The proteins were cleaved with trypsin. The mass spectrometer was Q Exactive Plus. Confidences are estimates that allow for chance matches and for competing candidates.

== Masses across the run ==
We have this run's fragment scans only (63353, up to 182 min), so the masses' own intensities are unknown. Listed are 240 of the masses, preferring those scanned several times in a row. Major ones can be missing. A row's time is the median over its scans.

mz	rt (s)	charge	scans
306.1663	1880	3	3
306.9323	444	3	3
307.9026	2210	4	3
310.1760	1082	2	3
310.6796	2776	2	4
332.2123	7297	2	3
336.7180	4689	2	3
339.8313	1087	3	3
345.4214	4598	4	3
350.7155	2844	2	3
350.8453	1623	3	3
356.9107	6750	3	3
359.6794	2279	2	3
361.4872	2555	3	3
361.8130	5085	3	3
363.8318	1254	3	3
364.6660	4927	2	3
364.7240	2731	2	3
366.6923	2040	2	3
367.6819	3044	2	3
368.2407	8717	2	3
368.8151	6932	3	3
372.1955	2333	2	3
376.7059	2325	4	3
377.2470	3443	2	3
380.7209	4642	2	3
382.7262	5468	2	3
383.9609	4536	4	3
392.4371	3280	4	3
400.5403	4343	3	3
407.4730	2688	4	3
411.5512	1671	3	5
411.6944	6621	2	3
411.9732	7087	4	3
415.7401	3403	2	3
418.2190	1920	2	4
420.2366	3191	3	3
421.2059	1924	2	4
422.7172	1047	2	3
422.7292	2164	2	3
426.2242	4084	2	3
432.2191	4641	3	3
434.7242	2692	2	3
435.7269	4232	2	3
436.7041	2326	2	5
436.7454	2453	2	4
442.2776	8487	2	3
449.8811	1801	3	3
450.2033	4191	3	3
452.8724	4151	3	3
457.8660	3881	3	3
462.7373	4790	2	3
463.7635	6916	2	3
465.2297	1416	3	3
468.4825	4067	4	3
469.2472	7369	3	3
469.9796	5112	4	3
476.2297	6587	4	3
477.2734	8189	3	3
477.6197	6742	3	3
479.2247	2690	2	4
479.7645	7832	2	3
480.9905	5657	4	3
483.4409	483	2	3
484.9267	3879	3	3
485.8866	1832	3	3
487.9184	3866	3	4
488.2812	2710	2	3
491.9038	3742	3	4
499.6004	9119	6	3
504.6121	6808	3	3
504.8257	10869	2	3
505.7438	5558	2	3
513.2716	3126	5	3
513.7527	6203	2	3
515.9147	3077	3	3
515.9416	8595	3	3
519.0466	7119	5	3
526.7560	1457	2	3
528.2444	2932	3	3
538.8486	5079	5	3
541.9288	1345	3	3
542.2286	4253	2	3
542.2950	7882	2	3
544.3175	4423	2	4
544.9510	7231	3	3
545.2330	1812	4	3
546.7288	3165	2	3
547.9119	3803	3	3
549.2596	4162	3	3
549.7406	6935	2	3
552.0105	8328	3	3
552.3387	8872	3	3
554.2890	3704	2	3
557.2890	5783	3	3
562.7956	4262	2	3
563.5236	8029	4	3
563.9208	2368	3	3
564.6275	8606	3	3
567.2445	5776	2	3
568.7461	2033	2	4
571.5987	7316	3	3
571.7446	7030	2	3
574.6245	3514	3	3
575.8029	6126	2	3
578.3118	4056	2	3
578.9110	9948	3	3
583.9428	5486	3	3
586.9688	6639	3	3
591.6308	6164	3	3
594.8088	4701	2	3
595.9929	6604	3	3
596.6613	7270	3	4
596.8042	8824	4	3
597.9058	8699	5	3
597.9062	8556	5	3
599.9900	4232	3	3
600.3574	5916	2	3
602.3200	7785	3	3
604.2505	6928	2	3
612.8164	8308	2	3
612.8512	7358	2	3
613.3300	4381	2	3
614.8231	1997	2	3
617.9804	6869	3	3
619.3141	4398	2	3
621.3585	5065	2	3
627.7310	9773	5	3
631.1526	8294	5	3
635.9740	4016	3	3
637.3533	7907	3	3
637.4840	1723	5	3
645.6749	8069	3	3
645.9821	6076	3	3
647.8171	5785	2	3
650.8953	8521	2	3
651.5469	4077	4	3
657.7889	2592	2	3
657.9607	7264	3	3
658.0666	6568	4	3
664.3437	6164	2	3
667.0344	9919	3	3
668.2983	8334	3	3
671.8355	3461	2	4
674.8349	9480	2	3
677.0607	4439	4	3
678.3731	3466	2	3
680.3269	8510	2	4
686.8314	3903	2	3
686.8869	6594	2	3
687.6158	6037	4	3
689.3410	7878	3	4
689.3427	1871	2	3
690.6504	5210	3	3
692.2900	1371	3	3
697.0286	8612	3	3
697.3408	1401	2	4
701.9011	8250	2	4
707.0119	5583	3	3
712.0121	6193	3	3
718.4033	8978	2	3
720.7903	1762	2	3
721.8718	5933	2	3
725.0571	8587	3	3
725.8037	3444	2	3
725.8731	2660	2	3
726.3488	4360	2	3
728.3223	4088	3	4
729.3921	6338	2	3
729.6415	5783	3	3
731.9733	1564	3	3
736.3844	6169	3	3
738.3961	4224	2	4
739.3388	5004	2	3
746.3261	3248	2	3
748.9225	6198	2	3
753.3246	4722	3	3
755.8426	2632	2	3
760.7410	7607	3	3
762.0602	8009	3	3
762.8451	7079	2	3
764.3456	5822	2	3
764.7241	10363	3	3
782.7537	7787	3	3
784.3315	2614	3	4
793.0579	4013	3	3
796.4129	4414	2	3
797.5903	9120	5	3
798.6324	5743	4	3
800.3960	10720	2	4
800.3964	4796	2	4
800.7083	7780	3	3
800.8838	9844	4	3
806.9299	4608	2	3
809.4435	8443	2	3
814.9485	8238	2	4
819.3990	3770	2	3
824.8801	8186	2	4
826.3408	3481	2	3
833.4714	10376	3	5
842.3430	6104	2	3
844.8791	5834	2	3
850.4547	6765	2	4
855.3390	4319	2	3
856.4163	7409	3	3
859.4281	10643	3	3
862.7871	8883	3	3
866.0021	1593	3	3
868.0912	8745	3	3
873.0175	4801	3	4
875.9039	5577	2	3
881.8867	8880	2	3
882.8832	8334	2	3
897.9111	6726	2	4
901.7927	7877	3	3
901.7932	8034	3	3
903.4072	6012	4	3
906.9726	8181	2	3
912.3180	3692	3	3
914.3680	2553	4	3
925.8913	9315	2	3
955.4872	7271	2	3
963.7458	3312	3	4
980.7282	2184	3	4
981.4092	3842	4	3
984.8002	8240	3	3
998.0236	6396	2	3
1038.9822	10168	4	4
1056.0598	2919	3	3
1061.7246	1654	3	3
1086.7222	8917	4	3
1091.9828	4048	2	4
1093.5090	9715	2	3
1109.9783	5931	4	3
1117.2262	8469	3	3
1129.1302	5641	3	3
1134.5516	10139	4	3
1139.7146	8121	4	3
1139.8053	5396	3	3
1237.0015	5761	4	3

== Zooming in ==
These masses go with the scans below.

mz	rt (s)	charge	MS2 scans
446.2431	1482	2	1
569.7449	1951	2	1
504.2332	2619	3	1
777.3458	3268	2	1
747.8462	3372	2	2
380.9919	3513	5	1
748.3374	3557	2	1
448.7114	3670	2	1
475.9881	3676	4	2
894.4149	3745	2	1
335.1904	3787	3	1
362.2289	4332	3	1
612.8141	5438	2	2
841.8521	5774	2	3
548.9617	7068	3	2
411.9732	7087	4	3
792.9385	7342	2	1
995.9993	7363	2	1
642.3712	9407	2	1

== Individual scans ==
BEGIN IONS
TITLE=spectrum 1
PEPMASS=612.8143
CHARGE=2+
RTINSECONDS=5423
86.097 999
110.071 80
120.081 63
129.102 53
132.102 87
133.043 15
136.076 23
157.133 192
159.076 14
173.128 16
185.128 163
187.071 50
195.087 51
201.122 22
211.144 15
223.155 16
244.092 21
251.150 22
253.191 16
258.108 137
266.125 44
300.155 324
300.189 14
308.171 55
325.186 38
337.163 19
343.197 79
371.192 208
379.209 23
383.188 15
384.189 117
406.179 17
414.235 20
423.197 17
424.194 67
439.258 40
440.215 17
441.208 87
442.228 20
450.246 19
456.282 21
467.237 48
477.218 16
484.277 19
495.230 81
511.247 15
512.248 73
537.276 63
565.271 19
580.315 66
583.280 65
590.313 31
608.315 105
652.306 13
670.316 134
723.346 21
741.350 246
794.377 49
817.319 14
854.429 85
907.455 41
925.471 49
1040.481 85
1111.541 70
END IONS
Interpreted peaks: y3 +HLD (384.189), y4 +G (441.208), y5 +A (512.248), y6 +A (583.280), y7 +S (670.316), y8 +A (741.350), y9 +L (854.429), y10 +A (925.471), y11 +D (1040.481), y12 +A (1111.541), b2 +IA (185.128), b3 +D (300.155), b4 +A (371.192), b5 +L (484.277), y4-H2O (423.197), y6-H2O (565.271), y7-H2O (652.306), y8-H2O (723.346), y10-H2O (907.455), a2 (157.133), a4 (343.197), a5 (456.282), int(AS) (159.076), int(AD) (187.071), int(GH) (195.087), int(HL-CO) (223.155), int(HL) (251.150), int(ADA) (258.108), int(AGH) (266.125), int(GHL) (308.171), int(AAGH) (337.163), int(AGHL) (379.209), immonium L/I (86.097), immonium H (110.071)
Suggested sequence: IADALASAAGHLD
ID confidence: 99%
Not ruled out: -

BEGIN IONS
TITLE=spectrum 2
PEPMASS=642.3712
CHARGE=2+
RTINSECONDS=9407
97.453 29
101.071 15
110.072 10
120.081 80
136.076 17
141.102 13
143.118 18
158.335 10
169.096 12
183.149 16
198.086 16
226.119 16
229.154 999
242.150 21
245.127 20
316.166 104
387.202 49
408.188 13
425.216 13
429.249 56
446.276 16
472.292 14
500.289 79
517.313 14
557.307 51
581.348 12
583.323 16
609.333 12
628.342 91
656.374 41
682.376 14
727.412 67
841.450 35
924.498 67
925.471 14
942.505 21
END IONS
Interpreted peaks: y2 +PL (229.154), b2 +AP (169.096), b3 +F (316.166), b4 +A (387.202), b5 +L (500.289), b6 +Q (628.342), b7 +V (727.412), b8 +N (841.450), b9 +T (942.505), b9-H2O (924.498), b9-NH3 (925.471), a2 (141.102), a5 (472.292), int(LQ) (242.150), int(PF) (245.127), int(PFAL) (429.249), int(PFALQ) (557.307), int(PFALQV) (656.374), immonium Q (101.071), immonium F (120.081)
Suggested sequence: APFALQVNTLPL
ID confidence: 99%
Not ruled out: -

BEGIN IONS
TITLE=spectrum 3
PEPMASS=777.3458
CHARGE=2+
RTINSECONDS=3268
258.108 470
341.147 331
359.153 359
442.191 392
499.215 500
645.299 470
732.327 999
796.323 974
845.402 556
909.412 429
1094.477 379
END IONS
Interpreted peaks: y7 (796.323), y8 +L (909.412), y10 +GQ (1094.477), b2 +(+43.01)-DV (258.108), b3 +T (359.153), b8 (845.402), y7-CH4SO (732.327), b3-H2O (341.147), b4-H2O (442.191), b5-H2O (499.215)
Suggested sequence: (+43.01)-DVTTGQLSGESNM(+15.99)R
ID confidence: 40%
Not ruled out: -

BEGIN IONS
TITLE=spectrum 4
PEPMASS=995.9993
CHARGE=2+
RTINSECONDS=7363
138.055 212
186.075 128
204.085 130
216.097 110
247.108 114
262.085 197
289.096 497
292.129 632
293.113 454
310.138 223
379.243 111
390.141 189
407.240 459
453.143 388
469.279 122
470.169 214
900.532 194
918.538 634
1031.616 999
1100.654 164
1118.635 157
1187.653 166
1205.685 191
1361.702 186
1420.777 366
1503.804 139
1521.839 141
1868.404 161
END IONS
Interpreted peaks: y2 +QY (310.138), y3 +C(+57.02) (470.169), b4 (407.240), b9 (918.538), b10 +I (1031.616), b12 +SS (1205.685), b14 +SQ (1420.777), y2-H2O (292.129), y2-NH3 (293.113), y3-NH3 (453.143), b9-H2O (900.532), b11-H2O (1100.654), b15-H2O (1503.804), a4 (379.243), int(SQ) (216.097), int(TC(+57.02)) (262.085), int(C(+57.02)Q) (289.096), int(QTC(+57.02)) (390.141)
Suggested sequence: GLVHPLSTLISSSQTC(+57.02)QY
ID confidence: 90%
Not ruled out: -

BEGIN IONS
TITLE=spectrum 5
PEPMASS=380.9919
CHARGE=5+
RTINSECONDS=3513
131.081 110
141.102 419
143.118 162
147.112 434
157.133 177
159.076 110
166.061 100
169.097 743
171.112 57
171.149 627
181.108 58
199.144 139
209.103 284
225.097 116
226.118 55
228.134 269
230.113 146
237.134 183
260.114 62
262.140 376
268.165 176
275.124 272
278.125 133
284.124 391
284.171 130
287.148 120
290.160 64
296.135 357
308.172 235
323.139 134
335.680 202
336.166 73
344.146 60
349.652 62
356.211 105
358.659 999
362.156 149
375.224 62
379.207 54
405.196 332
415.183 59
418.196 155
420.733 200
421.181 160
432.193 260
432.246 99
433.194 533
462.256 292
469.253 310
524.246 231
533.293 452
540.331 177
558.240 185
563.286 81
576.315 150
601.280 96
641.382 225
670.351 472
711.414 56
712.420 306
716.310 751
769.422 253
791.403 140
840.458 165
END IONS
Interpreted peaks: y1 +K (147.112), y2 +D (262.140), y3 +L (375.224), y4 +S (462.256), y5 +A (533.293), y6 +H (670.351), y6(2+) (335.680), y7 +V (769.422), y8 +A (840.458), y8(2+) (420.733), b2 +AS (159.076), b3 +H (296.135), b4 +H (433.194), b6 +PA (601.280), b7 +D (716.310), b7(2+) (358.659), b8(2+) +F (432.193), b3-H2O (278.125), b4-H2O (415.183), b7-H2O(2+) (349.652), a2 (131.081), a4 (405.196), int(PA-CO) (141.102), int(AV-CO) (143.118), int(PA) (169.097), int(AV) (171.112), int(HA-CO) (181.108), int(HA) (209.103), int(SH) (225.097), int(VH) (237.134), int(PAV) (268.165), int(HH) (275.124), int(PAD) (284.124), int(AVH) (308.172), int(SHH-H2O) (344.146), int(SHH) (362.156), int(AVHA) (379.207), int(HPAD) (421.181)
Suggested sequence: ASHHPADFTPAVHASLDK
ID confidence: 99%
Not ruled out: -

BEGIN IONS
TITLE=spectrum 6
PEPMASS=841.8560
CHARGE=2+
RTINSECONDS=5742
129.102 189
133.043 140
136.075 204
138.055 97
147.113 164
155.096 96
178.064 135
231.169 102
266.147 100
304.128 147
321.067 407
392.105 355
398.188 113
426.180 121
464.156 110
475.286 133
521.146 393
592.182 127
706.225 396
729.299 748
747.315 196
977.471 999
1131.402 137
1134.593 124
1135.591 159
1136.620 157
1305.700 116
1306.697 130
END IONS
Interpreted peaks: y2 +VL (231.169), y9 (977.471), b2 +C(+57.02)C(+57.02) (321.067), b3 +A (392.105), b4 +E (521.146), b5 +A (592.182), b6 +N (706.225), b10 (1131.402), a1 (133.043), int(PPA) (266.147), int(PPAC(+57.02)) (426.180), immonium Y (136.075)
Suggested sequence: C(+57.02)C(+57.02)AEANPPAC(+57.02)YGTVL
ID confidence: 99%
Not ruled out: -

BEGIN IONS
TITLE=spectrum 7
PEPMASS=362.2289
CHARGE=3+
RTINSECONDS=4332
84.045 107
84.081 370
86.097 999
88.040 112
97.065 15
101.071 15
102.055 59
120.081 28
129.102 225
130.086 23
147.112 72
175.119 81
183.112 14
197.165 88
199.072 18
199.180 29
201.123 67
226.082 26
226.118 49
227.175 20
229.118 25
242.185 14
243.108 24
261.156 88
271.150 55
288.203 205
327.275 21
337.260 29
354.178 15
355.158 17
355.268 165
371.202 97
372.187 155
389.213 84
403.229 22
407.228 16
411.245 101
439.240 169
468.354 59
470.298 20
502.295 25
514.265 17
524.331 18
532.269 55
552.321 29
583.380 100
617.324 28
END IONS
Interpreted peaks: y1 +K (147.112), y2 +N (261.156), y3 +Q (389.213), y4 +I (502.295), y5 +D (617.324), b2 +KL (242.185), b3 +I (355.268), b4 +L (468.354), b5 +D (583.380), y1-H2O (129.102), y1-NH3 (130.086), y3-H2O (371.202), y3-NH3 (372.187), b3-H2O (337.260), a3 (327.275), int(LI-CO) (199.180), int(LD-CO) (201.123), int(LI) (227.175), int(LD) (229.118), int(QN) (243.108), immonium Q-NH3 (84.045), immonium K-NH3 (84.081), immonium L/I (86.097), immonium D (88.040), immonium Q (101.071)
Suggested sequence: KLILDIQNK
ID confidence: 99%
Not ruled out: -

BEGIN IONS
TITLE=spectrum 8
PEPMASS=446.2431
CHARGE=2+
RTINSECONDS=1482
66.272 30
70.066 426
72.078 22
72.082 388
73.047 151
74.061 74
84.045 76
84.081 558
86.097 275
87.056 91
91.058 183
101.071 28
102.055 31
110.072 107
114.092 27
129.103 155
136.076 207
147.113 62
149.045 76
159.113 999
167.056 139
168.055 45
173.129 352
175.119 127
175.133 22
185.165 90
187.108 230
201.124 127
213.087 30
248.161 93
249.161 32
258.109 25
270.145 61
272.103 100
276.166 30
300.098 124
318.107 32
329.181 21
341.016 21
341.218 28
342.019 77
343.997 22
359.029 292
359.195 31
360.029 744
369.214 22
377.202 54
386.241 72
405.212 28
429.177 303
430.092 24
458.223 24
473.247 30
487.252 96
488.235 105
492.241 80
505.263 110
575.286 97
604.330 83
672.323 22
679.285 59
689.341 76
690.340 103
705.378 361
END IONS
Interpreted peaks: y1 +K (147.113), y2 +T (248.161), y3 +E (377.202), y4 +Q (505.263), y5 +V (604.330), y6 +T (705.378), b2 +SV (187.108), y1-H2O (129.103), y3-H2O (359.195), y4-H2O (487.252), y4-NH3 (488.235), b3-H2O (270.145), b4-H2O (369.214), a2 (159.113), int(TVQ) (329.181), int(TVQE) (458.223), immonium V (72.082), immonium T (74.061), immonium E-H2O (84.045), immonium K-NH3 (84.081), immonium Q (101.071), immonium E (102.055)
Suggested sequence: SVTVQETK
ID confidence: 99%
Not ruled out: -

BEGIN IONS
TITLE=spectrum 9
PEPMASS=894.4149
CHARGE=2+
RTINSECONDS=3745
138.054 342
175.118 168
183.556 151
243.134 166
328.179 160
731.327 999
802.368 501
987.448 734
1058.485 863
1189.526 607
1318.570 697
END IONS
Interpreted peaks: y1 +R (175.118), y6 (731.327), y7 +A (802.368), y9 +GQ (987.448), y10 +A (1058.485), y11 +M (1189.526), y12 +E (1318.570), b2 +LE (243.134)
Suggested sequence: LEAGVEMAGQAPSQEDR
ID confidence: 99%
Not ruled out: -

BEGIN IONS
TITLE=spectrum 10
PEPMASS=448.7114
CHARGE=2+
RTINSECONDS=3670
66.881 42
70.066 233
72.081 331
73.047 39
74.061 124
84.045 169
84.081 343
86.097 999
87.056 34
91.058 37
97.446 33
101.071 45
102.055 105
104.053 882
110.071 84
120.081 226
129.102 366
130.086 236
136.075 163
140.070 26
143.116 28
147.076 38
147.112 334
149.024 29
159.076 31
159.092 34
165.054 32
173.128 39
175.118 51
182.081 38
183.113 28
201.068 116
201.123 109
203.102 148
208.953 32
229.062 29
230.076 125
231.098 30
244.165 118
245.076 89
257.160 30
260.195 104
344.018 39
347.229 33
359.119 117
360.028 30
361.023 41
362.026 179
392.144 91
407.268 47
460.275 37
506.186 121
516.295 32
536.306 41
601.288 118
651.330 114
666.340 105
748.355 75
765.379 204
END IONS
Interpreted peaks: y1 +K (147.112), y2 +I (260.195), y3 +F (407.268), y4 +E (536.306), y5 +D (651.330), y6 +N (765.379), y1-H2O (129.102), y1-NH3 (130.086), y6-NH3 (748.355), b2-NH3 (229.062), int(ND) (230.076), int(DE) (245.076), int(NDE) (359.119), int(DEF) (392.144), int(NDEF) (506.186), immonium E-H2O (84.045), immonium K-NH3 (84.081), immonium L/I (86.097), immonium N (87.056), immonium E (102.055), immonium M (104.053), immonium F (120.081)
Suggested sequence: MNDEFIK
ID confidence: 98%
Not ruled out: -

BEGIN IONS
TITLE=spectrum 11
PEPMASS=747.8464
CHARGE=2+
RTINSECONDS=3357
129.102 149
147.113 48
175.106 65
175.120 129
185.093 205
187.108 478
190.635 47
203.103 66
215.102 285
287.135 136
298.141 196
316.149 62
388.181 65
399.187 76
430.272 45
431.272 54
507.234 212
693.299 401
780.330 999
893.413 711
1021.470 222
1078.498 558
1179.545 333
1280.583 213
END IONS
Interpreted peaks: y1 +R (175.120), y4 +SNM (507.234), y6 +GE (693.299), y7 +S (780.330), y8 +L (893.413), y9 +Q (1021.470), y10 +G (1078.498), y11 +T (1179.545), y12 +T (1280.583), b2 +DV (215.102), b3 +T (316.149), b3-H2O (298.141), b4-H2O (399.187), a2 (187.108), int(TT-CO) (175.106), int(TT-H2O) (185.093), int(TT) (203.103), int(TGQ) (287.135), int(TTGQ) (388.181)
Suggested sequence: DVTTGQLSGESNMR
ID confidence: 99%
Not ruled out: -

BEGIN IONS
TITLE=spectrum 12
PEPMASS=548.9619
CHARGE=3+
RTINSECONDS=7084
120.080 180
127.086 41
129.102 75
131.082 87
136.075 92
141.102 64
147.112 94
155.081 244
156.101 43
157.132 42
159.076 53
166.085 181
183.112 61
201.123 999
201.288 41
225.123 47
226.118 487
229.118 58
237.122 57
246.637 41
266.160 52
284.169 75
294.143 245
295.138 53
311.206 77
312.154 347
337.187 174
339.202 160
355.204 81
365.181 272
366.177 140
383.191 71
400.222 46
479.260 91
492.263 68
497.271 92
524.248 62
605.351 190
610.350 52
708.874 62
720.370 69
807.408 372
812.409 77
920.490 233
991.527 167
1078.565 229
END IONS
Interpreted peaks: y1 +K (147.112), y2 +H (284.169), y3 +A (355.204), y4 +H (492.263), y4(2+) (246.637), y5 +L (605.351), y6 +D (720.370), y7 +S (807.408), y8 +L (920.490), y9 +A (991.527), y10 +S (1078.565), y14(2+) (708.874), b2 +DL (229.118), b4 +PG (383.191), y1-H2O (129.102), y2-H2O (266.160), b4-H2O (365.181), a2 (201.123), int(PG-CO) (127.086), int(SA-CO) (131.082), int(PG) (155.081), int(SA) (159.076), int(PGA) (226.118), int(LPGA) (339.202), int(DLH) (366.177), int(PGALSA) (497.271)
Suggested sequence: DLPGALSALSDLHAHK
ID confidence: 99%
Not ruled out: -

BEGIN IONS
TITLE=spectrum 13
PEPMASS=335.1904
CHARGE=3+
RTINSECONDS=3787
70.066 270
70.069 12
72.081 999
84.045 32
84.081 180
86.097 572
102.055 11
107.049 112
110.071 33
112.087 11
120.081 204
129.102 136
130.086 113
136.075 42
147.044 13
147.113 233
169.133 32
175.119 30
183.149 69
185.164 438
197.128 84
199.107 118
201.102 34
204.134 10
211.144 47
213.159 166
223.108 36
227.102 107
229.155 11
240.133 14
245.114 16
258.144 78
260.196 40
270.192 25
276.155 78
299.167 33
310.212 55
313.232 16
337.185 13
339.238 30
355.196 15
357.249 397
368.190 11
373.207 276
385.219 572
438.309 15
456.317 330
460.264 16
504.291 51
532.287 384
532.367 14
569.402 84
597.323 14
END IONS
Interpreted peaks: y1 +K (147.113), y2 +E (276.155), y3 +P (373.207), b2 +RL (270.192), b3 +D (385.219), b4 +F (532.287), y1-H2O (129.102), y1-NH3 (130.086), y2-H2O (258.144), y3-H2O (355.196), b3-NH3 (368.190), a4 (504.291), int(VP-CO) (169.133), int(VP) (197.128), int(PE-CO) (199.107), int(PE) (227.102), immonium P (70.066), immonium V (72.081), immonium E-H2O (84.045), immonium K-NH3 (84.081), immonium L/I (86.097), immonium E (102.055), immonium R-NH3 (112.087), immonium F (120.081)
Suggested sequence: RLDFVPEK
ID confidence: 99%
Not ruled out: -

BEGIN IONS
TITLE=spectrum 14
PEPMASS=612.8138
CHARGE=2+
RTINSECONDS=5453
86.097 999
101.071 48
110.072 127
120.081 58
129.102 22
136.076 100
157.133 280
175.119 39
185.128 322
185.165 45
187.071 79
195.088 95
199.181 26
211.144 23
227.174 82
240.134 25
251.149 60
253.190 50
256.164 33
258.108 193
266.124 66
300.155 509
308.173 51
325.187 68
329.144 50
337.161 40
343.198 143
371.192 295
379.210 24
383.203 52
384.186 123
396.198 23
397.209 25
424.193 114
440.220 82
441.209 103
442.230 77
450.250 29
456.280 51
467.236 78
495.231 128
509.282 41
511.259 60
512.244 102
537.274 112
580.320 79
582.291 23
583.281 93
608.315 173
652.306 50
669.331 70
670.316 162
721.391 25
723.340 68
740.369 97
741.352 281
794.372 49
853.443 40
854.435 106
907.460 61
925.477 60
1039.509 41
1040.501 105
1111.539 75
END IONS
The same precursor as scan 1. Shared peaks include that scan's y5, y6, y7, y8, y9, y10, y11 and y12.
Interpreted peaks: y3 +HLD (384.186), y4 +G (441.209), y5 +A (512.244), y6 +A (583.281), y7 +S (670.316), y8 +A (741.352), y9 +L (854.435), y10 +A (925.477), y11 +D (1040.501), y12 +A (1111.539), b2 +IA (185.128), b3 +D (300.155), b4 +A (371.192), y7-H2O (652.306), y8-H2O (723.340), y10-H2O (907.460), a2 (157.133), a4 (343.198), int(AD) (187.071), int(GH) (195.088), int(HL) (251.149), int(ALA) (256.164), int(ADA) (258.108), int(AGH) (266.124), int(GHL) (308.173), int(AAGH) (337.161), int(AGHL) (379.210), immonium L/I (86.097), immonium H (110.072)
Suggested sequence: IADALASAAGHLD
ID confidence: 99%
Not ruled out: -

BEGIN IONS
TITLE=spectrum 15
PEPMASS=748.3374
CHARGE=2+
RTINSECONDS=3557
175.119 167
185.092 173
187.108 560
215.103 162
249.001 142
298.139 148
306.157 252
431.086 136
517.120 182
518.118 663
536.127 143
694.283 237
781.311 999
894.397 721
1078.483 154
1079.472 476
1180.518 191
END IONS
Against scan 11, the neutral mass is about 0.98 Da heavier. Shared peaks include that scan's b2 and y1. Moved by the same mass: that scan's y6 to 694.283, y7 to 781.311, y8 to 894.397, y10 to 1079.472, y11 to 1180.518.
Interpreted peaks: y1 +R (175.119), y2 +M (306.157), y6 (694.283), y7 +S (781.311), y8 +L (894.397), y10 +GQ (1079.472), y11 +T (1180.518), b2 +DV (215.103), b3-H2O (298.139), a2 (187.108)
Suggested sequence: DVTTGQLSGESN(+0.98)MR
ID confidence: 98%
Not ruled out: -

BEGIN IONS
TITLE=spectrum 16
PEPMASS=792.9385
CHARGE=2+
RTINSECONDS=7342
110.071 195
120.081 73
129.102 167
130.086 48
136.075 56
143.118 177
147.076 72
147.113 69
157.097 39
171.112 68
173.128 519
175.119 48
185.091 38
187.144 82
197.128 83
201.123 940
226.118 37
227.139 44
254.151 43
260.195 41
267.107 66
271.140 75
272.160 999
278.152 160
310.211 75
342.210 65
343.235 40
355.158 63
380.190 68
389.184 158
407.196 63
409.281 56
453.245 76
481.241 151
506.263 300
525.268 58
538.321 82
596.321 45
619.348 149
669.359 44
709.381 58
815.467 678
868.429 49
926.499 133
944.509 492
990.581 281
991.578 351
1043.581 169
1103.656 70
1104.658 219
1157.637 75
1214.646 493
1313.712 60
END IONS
Interpreted peaks: y1 +K (147.113), y2 +M (278.152), y3 +E (407.196), y4 +V (506.263), y5 +I (619.348), y7 +PV (815.467), y8 +E (944.509), y9 +V (1043.581), y11 +GN (1214.646), y12 +V (1313.712), b2 +SL (201.123), b3 +A (272.160), y1-H2O (129.102), y1-NH3 (130.086), y3-H2O (389.184), y8-H2O (926.499), b3-H2O (254.151), b6-NH3 (525.268), a2 (173.128), int(AV-CO) (143.118), int(VG) (157.097), int(AV) (171.112), int(PV) (197.128), int(VGN) (271.140), int(PVI) (310.211), int(PVIV) (409.281), int(PVIVE) (538.321), int(PVIVEM) (669.359)
Suggested sequence: SLAVGNVEPVIVEMK
ID confidence: 99%
Not ruled out: -

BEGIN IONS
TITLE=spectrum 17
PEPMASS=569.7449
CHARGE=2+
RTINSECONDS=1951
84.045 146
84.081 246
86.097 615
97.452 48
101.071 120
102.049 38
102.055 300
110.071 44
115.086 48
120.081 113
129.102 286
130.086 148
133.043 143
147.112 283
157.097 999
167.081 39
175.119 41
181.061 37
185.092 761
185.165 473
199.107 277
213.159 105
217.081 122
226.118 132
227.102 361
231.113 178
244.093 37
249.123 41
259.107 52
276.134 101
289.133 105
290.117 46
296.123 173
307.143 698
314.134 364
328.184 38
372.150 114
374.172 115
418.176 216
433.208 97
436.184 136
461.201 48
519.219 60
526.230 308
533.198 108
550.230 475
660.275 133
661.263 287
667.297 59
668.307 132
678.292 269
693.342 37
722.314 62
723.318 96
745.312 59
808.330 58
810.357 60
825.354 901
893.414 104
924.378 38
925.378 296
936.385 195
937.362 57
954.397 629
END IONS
Interpreted peaks: y1 +K (147.112), y2 +C(+57.02) (307.143), y3 +E (436.184), y4 +N (550.230), y5 +Q (678.292), y6 +F (825.354), y7 +E (954.397), y8(2+) +P (526.230), b2 +SP (185.092), b3 +E (314.134), b4 +F (461.201), y1-H2O (129.102), y1-NH3 (130.086), y2-H2O (289.133), y2-NH3 (290.117), y3-H2O (418.176), y4-NH3 (533.198), y5-H2O (660.275), y5-NH3 (661.263), y6-NH3 (808.330), y7-H2O (936.385), y7-NH3 (937.362), b2-H2O (167.081), b3-H2O (296.123), a2 (157.097), a4 (433.208), int(PE-CO) (199.107), int(PE) (227.102), int(NE) (244.093), int(FQ) (276.134), int(QNE) (372.150), int(PEF) (374.172), int(EFQN) (519.219), int(PEFQNE) (745.312), immonium E-H2O (84.045), immonium K-NH3 (84.081), immonium Q (101.071), immonium E (102.055), immonium F (120.081), immonium C(cam) (133.043)
Suggested sequence: SPEFQNEC(+57.02)K
ID confidence: 99%
Not ruled out: -

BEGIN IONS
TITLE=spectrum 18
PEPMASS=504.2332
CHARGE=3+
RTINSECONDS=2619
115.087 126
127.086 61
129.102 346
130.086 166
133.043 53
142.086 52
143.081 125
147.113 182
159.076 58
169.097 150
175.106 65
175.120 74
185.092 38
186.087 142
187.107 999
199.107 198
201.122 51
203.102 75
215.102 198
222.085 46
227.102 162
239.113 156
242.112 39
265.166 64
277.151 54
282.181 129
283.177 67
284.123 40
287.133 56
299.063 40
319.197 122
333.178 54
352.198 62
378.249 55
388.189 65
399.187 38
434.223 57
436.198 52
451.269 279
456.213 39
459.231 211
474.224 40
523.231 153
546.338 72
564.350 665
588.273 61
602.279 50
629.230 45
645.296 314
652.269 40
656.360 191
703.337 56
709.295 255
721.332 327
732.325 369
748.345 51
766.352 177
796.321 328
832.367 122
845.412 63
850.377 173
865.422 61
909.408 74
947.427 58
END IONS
Relative to scan 11, this peptide measures about 16.00 Da heavier. Shared peaks include that scan's b2 and y1. Moved by the same mass: scan 11's y4 to 523.231, y6 to 709.295, y7 to 796.321, y8 to 909.408.
Interpreted peaks: y1 +R (175.120), y3 +NM(+15.99) (436.198), y4 +S (523.231), y5 +E (652.269), y6 +G (709.295), y7 +S (796.321), y8 +L (909.408), b2 +DV (215.102), b5 +TTG (474.224), b6 +Q (602.279), y4-CH4SO (459.231), y5-CH4SO (588.273), y6-CH4SO (645.296), y7-CH4SO (732.325), y8-CH4SO (845.412), b4-H2O (399.187), b5-H2O (456.213), a2 (187.107), int(TGQ) (287.133)
Suggested sequence: DVTTGQLSGESNM(+15.99)R
ID confidence: 99%
Not ruled out: -

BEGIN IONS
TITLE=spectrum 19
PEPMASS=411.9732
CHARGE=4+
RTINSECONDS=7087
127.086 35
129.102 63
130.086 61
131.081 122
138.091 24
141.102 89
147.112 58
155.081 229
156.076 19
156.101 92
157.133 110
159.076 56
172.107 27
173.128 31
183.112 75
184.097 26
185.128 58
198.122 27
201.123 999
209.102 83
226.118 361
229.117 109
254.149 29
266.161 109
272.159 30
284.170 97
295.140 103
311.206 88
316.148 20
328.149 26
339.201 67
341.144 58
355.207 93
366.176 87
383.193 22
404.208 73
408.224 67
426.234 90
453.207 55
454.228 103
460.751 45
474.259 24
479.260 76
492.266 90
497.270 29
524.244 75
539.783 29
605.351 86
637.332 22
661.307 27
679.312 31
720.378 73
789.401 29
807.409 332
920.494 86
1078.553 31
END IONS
Same neutral mass as scan 12, at another charge and at about the same time. Recurring here: that scan's y2, y3, y4, y5, y6, y7, y8 and y10.
Interpreted peaks: y1 +K (147.112), y2 +H (284.170), y3 +A (355.207), y4 +H (492.266), y5 +L (605.351), y6 +D (720.378), y7 +S (807.409), y7(2+) (404.208), y8 +L (920.494), y8(2+) (460.751), y10 +SA (1078.553), y10(2+) (539.783), b2 +DL (229.117), b4 +PG (383.193), b5 +A (454.228), y1-H2O (129.102), y1-NH3 (130.086), y2-H2O (266.161), y4-H2O (474.259), y7-H2O (789.401), a2 (201.123), a5 (426.234), int(PG-CO) (127.086), int(SA-CO) (131.081), int(PG) (155.081), int(AL-CO) (157.133), int(SA) (159.076), int(AL) (185.128), int(HA) (209.102), int(PGA) (226.118), int(ALS-H2O) (254.149), int(ALS) (272.159), int(LSD) (316.148), int(LPGA) (339.201), int(DLH) (366.176), int(SDLH) (453.207), int(PGALSA) (497.270)
Suggested sequence: DLPGALSALSDLHAHK
ID confidence: 99%
Not ruled out: -

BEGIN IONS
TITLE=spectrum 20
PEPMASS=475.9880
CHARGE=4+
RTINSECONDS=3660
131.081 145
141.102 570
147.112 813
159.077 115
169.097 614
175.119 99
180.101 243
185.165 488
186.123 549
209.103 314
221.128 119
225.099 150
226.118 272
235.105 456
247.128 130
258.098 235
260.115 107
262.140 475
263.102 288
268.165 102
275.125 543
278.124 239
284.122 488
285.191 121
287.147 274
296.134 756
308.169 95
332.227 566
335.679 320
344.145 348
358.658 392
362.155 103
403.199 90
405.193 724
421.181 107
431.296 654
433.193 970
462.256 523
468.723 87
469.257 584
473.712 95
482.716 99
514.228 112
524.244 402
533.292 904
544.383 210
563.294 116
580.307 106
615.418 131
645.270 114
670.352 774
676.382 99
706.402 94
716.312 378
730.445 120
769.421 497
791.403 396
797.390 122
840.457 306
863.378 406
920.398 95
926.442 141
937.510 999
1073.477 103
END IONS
The same neutral mass as scan 5, at another charge, but 2 min later. The peaks in common include that scan's y1, y2, y4, y5, y6, y6(2+), y7 and y8.
Interpreted peaks: y1 +K (147.112), y2 +D (262.140), y4 +SL (462.256), y5 +A (533.292), y6 +H (670.352), y6(2+) (335.679), y7 +V (769.421), y8 +A (840.457), y9 +P (937.510), y9(2+) (469.257), b2 +AS (159.077), b3 +H (296.134), b4 +H (433.193), b7 +PAD (716.312), b7(2+) (358.658), b8 +F (863.378), b9(2+) +T (482.716), b3-H2O (278.124), b9-H2O(2+) (473.712), a2 (131.081), int(PA-CO) (141.102), int(PA) (169.097), int(HA) (209.103), int(SH) (225.099), int(HH-CO) (247.128), int(DF) (263.102), int(PAV) (268.165), int(HH) (275.125), int(PAD) (284.122), int(AVH) (308.169), int(SHH-H2O) (344.145), int(SHH) (362.155), int(HPAD) (421.181), int(PAVHAS) (563.294)
Suggested sequence: ASHHPADFTPAVHASLDK
ID confidence: 99%
Not ruled out: -

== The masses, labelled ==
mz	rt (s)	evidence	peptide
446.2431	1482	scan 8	SVTVQETK
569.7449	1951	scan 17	SPEFQNEC(+57.02)K
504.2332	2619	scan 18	DVTTGQLSGESNM(+15.99)R
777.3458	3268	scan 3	(+43.01)-DVTTGQLSGESNM(+15.99)R (only a guess)
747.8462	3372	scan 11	DVTTGQLSGESNMR
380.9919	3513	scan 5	ASHHPADFTPAVHASLDK
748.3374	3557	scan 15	DVTTGQLSGESN(+0.98)MR
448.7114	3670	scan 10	MNDEFIK
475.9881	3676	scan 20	ASHHPADFTPAVHASLDK
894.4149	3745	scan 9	LEAGVEMAGQAPSQEDR
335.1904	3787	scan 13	RLDFVPEK
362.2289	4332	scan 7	KLILDIQNK
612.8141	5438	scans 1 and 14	IADALASAAGHLD
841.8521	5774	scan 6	C(+57.02)C(+57.02)AEANPPAC(+57.02)YGTVL
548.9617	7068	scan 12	DLPGALSALSDLHAHK
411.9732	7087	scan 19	DLPGALSALSDLHAHK
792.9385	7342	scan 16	SLAVGNVEPVIVEMK
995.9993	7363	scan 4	GLVHPLSTLISSSQTC(+57.02)QY
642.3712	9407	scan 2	APFALQVNTLPL